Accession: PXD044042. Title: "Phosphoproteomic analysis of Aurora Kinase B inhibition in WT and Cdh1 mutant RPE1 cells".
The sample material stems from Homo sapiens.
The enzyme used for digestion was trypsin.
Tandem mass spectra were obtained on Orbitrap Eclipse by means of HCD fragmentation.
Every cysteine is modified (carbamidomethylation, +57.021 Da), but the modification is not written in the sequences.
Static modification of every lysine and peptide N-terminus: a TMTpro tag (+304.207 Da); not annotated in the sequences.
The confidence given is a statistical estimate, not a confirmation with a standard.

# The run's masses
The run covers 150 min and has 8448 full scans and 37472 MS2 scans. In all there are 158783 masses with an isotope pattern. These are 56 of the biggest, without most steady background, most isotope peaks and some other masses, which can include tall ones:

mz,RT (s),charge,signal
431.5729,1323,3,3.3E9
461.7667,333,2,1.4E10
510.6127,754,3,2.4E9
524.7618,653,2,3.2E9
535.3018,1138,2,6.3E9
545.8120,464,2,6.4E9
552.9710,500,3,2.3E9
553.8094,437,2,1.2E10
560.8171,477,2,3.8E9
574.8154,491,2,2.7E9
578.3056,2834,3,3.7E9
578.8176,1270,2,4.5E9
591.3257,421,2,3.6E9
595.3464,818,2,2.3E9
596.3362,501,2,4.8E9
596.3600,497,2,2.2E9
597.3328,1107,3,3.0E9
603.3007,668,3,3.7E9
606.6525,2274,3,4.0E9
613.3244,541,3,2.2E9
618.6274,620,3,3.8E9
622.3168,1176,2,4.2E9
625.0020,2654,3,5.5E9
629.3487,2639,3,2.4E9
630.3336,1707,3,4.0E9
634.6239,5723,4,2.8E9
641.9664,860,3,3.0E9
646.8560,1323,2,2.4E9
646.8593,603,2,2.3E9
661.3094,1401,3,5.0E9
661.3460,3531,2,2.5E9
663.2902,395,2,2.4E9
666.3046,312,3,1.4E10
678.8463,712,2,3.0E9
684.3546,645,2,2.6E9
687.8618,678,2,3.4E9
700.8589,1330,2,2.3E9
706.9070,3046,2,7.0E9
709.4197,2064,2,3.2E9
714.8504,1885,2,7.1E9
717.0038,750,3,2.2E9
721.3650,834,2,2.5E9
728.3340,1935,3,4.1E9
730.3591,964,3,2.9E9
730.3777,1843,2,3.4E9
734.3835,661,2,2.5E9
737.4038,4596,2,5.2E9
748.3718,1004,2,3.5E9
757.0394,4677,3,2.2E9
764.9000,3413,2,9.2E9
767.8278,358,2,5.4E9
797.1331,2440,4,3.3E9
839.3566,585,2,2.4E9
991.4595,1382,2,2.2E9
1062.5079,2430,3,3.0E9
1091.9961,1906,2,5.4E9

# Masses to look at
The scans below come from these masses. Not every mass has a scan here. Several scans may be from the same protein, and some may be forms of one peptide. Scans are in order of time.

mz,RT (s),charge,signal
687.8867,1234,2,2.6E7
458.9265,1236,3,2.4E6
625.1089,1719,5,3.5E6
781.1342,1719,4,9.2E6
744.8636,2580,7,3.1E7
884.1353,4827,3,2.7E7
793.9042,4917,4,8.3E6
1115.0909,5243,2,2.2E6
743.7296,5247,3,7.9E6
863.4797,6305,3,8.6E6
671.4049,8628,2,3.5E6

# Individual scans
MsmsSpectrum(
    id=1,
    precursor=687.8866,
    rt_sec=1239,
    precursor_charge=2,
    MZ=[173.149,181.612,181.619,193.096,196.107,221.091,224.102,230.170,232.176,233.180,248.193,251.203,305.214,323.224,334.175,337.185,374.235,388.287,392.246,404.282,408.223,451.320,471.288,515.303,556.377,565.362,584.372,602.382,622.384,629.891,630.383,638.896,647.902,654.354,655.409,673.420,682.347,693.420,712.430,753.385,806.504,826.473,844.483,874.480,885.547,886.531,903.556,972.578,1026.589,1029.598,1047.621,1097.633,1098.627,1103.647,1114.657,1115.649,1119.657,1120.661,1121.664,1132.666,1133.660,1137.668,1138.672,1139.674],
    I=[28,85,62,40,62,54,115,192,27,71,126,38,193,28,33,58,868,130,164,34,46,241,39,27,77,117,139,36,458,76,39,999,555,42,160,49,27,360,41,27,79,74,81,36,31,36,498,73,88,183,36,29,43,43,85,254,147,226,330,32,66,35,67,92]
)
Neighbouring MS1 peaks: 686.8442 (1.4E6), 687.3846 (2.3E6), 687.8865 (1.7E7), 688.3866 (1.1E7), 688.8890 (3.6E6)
ID: S(ph)PLAGNK
Confidence: confident, 99%
Not ruled out: none in contention
Fragment matches:
305.21  tag ion
451.32  y1
471.29  b2-H3PO4
565.36  y2
584.37  b3-H3PO4
622.38  y3
638.90  parent-H3PO4²⁺
654.35  a3
655.41  b4-H3PO4
682.35  b3
693.42  y4
712.43  b5-H3PO4
753.39  b4
806.50  y5
826.47  b6-H3PO4
886.53  y6-NH3
903.56  y6

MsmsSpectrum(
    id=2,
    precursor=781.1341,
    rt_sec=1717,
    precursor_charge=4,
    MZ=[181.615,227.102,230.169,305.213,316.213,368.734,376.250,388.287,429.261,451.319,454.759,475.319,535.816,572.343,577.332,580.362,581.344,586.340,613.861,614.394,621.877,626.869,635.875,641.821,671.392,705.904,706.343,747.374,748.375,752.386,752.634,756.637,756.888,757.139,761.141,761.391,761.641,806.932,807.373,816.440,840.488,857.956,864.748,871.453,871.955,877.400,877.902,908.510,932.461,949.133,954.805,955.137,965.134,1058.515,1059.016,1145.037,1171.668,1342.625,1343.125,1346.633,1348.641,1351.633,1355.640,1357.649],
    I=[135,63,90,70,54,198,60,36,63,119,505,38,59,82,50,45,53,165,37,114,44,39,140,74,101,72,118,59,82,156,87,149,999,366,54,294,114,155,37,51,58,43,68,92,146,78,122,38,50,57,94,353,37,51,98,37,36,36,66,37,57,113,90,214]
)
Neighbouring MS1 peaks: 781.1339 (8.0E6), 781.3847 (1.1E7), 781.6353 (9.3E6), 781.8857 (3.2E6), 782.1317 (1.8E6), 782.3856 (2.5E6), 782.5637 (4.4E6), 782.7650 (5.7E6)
ID: AVRPEVNTVAS(ph)SDEVCDGDREK
Confidence: confident, 98%
Not ruled out: none in contention
Fragment matches:
305.21  tag ion
316.21  b3²⁺
368.73  y3²⁺
376.25  b1
429.26  b5²⁺
451.32  y1
454.76  y5²⁺
475.32  b2
535.82  b7²⁺
577.33  b8-H2O²⁺
580.36  y2
586.34  b8²⁺
614.39  b3-NH3
626.87  b9-H2O²⁺
635.88  b9²⁺
641.82  y8²⁺
671.39  b10²⁺
705.90  b11-H3PO4²⁺
706.34  y9²⁺
756.64  parent-H3PO4⁴⁺
806.93  b13-H3PO4²⁺
807.37  y11²⁺
840.49  b5-NH3
871.45  b14-H3PO4²⁺
871.96  b14-H3PO4²⁺ iso1
877.40  y13-H3PO4²⁺
877.90  y13-H3PO4²⁺ iso1
908.51  y5
1058.52  b17-H3PO4²⁺
1059.02  b17-H3PO4²⁺ iso1
1171.67  b8

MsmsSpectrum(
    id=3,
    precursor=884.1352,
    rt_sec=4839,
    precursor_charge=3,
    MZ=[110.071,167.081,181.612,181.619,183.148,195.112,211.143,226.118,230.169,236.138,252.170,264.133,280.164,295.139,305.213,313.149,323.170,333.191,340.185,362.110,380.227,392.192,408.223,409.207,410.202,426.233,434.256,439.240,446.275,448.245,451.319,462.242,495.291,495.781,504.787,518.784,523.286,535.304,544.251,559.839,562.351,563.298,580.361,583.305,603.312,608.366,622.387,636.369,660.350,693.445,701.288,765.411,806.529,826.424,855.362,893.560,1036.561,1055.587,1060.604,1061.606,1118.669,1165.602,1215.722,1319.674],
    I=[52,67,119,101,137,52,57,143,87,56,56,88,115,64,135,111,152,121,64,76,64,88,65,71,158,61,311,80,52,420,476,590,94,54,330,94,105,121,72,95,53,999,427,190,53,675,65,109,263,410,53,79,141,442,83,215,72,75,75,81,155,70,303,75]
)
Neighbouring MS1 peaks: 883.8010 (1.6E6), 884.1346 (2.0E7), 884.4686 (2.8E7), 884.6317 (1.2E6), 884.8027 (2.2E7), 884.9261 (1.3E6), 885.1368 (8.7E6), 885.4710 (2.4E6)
ID: EEPPS(ph)PIEATPPQSLLEK
Confidence: confident, 99%
Not ruled out: none in contention
Fragment matches:
183.15  int(PI-CO)
195.11  int(PP)
211.14  int(PI)
226.12  int(PQ)
295.14  int(PQS-H2O)
305.21  tag ion
313.15  int(PQS)
323.17  int(PPQ)
340.19  int(PIE)
362.11  int(PPS(ph))
410.20  int(PPQS)
426.23  int(PQSL)
434.26  b1
451.32  y1
523.29  int(PPQSL)
535.30  a2
559.84  y7²⁺
562.35  y2-H2O
563.30  b2
580.36  y2
608.37  y8²⁺
636.37  int(PPQSLL)
660.35  b3
693.45  y3
701.29  int(PPS(ph)PIE)
806.53  y4
826.42  b5-H3PO4
893.56  y5
1036.56  b7-H3PO4
1118.67  y7
1165.60  b8-H3PO4
1215.72  y8

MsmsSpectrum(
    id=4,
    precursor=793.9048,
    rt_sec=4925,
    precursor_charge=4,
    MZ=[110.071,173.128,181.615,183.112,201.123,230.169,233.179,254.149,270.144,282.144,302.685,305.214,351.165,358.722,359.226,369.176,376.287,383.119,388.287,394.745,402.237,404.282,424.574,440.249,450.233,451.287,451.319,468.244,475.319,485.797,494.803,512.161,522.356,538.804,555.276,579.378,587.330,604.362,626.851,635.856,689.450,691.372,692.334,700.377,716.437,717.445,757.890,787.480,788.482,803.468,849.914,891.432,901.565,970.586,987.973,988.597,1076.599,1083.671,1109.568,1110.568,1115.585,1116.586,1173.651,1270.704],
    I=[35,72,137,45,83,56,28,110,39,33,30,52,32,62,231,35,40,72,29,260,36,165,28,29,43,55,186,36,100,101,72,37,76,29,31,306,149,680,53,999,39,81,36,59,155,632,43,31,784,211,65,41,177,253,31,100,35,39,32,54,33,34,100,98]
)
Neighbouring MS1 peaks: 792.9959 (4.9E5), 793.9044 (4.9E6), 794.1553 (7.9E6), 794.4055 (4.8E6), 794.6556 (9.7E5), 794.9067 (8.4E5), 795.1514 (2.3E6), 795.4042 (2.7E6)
ID: VAELALSLSSTS(ph)DDEPPSSVSHGAK
Confidence: likely, 65%
Not ruled out: VAELALSLS(ph)STSDDEPPSSVSHGAK - unlikely, 15%; VAELALSLSS(ph)TSDDEPPSSVSHGAK - unlikely, 10%; VAELALSLSST(ph)SDDEPPSSVSHGAK - unlikely, 5%
These differ only in where the modification sits.
Fragment matches for the first candidate:
110.07  immonium H
173.13  int(LS-CO)
183.11  int(LS-H2O)
201.12  int(LS)
282.14  int(PPS)
305.21  tag ion
358.72  y4²⁺
369.18  int(PPSS)
376.29  a1
402.24  y5²⁺
404.28  b1
451.32  y1
468.24  int(PPSSV)
475.32  b2
522.36  y2
538.80  y8²⁺
555.28  int(PPSSVS)
579.38  y3
587.33  y9²⁺
604.36  b3
626.85  y10-H2O²⁺
635.86  y10²⁺
689.45  a4
691.37  y11-H2O²⁺
700.38  y11²⁺
716.44  y4
717.45  b4
757.89  y12²⁺
788.48  b5
803.47  y5
849.91  y14-H3PO4²⁺
901.57  b6
970.59  b7-H2O
988.60  b7
1076.60  y8
1083.67  b8-H2O
1173.65  y9
1270.70  y10

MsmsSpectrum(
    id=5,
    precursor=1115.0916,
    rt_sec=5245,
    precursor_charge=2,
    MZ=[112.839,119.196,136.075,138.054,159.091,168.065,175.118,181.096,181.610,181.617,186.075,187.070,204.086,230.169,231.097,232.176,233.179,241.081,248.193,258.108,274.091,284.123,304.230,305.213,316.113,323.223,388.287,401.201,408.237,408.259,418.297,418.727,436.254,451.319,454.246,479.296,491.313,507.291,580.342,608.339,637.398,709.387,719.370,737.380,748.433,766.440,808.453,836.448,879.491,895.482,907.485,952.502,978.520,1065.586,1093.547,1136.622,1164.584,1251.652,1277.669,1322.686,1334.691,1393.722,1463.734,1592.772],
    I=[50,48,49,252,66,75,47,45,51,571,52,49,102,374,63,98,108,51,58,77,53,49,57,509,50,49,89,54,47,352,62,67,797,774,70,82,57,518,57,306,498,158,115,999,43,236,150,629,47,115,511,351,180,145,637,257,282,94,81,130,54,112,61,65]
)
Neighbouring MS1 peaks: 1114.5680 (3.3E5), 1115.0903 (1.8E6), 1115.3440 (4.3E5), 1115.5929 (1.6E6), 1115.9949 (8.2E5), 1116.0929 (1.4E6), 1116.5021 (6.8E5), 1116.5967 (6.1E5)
ID: MATEVAADALGEEWK
Confidence: confident, 99%
Not ruled out: none in contention
Fragment matches:
159.09  immonium W
187.07  int(AD)
231.10  int(TE)
258.11  int(AAD)
305.21  tag ion
316.11  int(GEE)
401.20  int(ATEV)
408.26  a1
436.25  b1
451.32  y1
479.30  a2
507.29  b2
580.34  a3
608.34  b3
637.40  y2
709.39  a4
719.37  b4-H2O
737.38  b4
748.43  y3-H2O
766.44  y3
808.45  a5
836.45  b5
879.49  a6
895.48  y4
907.49  b6
952.50  y5
978.52  b7
1065.59  y6
1093.55  b8
1136.62  y7
1164.58  b9
1251.65  y8
1277.67  b10
1322.69  y9
1334.69  b11
1393.72  y10
1463.73  b12
1592.77  b13

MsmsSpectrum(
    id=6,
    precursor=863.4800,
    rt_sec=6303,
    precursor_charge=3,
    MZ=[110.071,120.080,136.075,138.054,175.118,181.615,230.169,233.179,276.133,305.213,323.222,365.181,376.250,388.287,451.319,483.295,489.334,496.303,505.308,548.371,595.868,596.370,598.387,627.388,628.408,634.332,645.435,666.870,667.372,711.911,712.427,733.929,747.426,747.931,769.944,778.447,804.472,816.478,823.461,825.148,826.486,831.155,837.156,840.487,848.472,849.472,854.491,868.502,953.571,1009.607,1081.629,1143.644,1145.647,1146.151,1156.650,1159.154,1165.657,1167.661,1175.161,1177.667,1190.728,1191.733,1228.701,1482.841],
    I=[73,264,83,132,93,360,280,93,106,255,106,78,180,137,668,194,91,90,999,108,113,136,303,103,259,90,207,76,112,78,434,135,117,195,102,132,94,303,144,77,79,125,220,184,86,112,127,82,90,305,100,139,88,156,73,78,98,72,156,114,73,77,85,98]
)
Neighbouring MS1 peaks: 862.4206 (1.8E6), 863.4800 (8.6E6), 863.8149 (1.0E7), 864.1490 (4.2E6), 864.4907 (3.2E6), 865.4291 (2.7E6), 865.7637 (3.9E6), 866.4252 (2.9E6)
ID: ALRPPTS(ph)PGVFGALQNFK
Confidence: probable, 90%
Not ruled out: ALRPPT(ph)SPGVFGALQNFK - unlikely, 5%
These differ only in where the modification sits.
Fragment matches for the first candidate:
120.08  immonium F
276.13  int(FGA)
305.21  tag ion
323.22  b3²⁺
376.25  b1
451.32  y1
489.33  b2
505.31  b7-H3PO4²⁺
598.39  y2
628.41  b3-NH3
645.44  b3
712.43  y3
733.93  b12-H3PO4²⁺
823.46  y4-NH3
840.49  y4
953.57  y5
1009.61  b7-H3PO4
1081.63  y7
1228.70  y8

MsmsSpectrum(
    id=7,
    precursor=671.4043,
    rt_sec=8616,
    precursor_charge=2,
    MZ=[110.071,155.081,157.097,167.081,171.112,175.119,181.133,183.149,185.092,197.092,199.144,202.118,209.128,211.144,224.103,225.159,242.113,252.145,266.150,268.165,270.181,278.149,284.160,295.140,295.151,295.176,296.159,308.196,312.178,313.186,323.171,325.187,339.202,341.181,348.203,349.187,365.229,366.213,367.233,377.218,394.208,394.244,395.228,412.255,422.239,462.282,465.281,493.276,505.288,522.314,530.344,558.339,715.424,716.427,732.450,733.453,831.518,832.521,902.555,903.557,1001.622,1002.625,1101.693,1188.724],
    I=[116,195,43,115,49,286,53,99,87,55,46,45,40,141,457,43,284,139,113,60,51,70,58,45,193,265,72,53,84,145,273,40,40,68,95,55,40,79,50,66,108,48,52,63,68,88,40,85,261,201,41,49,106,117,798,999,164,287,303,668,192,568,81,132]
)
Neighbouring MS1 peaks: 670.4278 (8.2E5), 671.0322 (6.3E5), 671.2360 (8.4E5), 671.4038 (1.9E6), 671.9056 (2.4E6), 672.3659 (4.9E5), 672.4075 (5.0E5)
ID: no peptide assigned

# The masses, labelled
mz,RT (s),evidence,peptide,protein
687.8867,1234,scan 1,S(ph)PLAGNK,PHF2
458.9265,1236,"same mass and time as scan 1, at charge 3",S(ph)PLAGNK,PHF2
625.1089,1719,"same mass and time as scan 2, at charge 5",AVRPEVNTVAS(ph)SDEVCDGDREK,PHF2
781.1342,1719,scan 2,AVRPEVNTVAS(ph)SDEVCDGDREK,PHF2
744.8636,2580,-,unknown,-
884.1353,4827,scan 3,EEPPS(ph)PIEATPPQSLLEK,PHF2
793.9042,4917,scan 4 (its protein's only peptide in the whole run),VAELALSLSSTS(ph)DDEPPSSVSHGAK (site uncertain),CMTR1 (rests on one peptide)
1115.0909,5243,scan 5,MATEVAADALGEEWK,RPS6
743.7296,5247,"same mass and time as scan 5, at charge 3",MATEVAADALGEEWK,RPS6
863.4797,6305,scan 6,ALRPPTS(ph)PGVFGALQNFK (site uncertain),PHF2
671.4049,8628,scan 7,unknown,-

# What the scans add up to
- Scans 1, 2, 3 and 6: 4 peptides of Lysine-specific demethylase PHF2 (PHF2, O75151). These scans cover residues 448-487, 625-631 and 649-666 of its 1096 residues.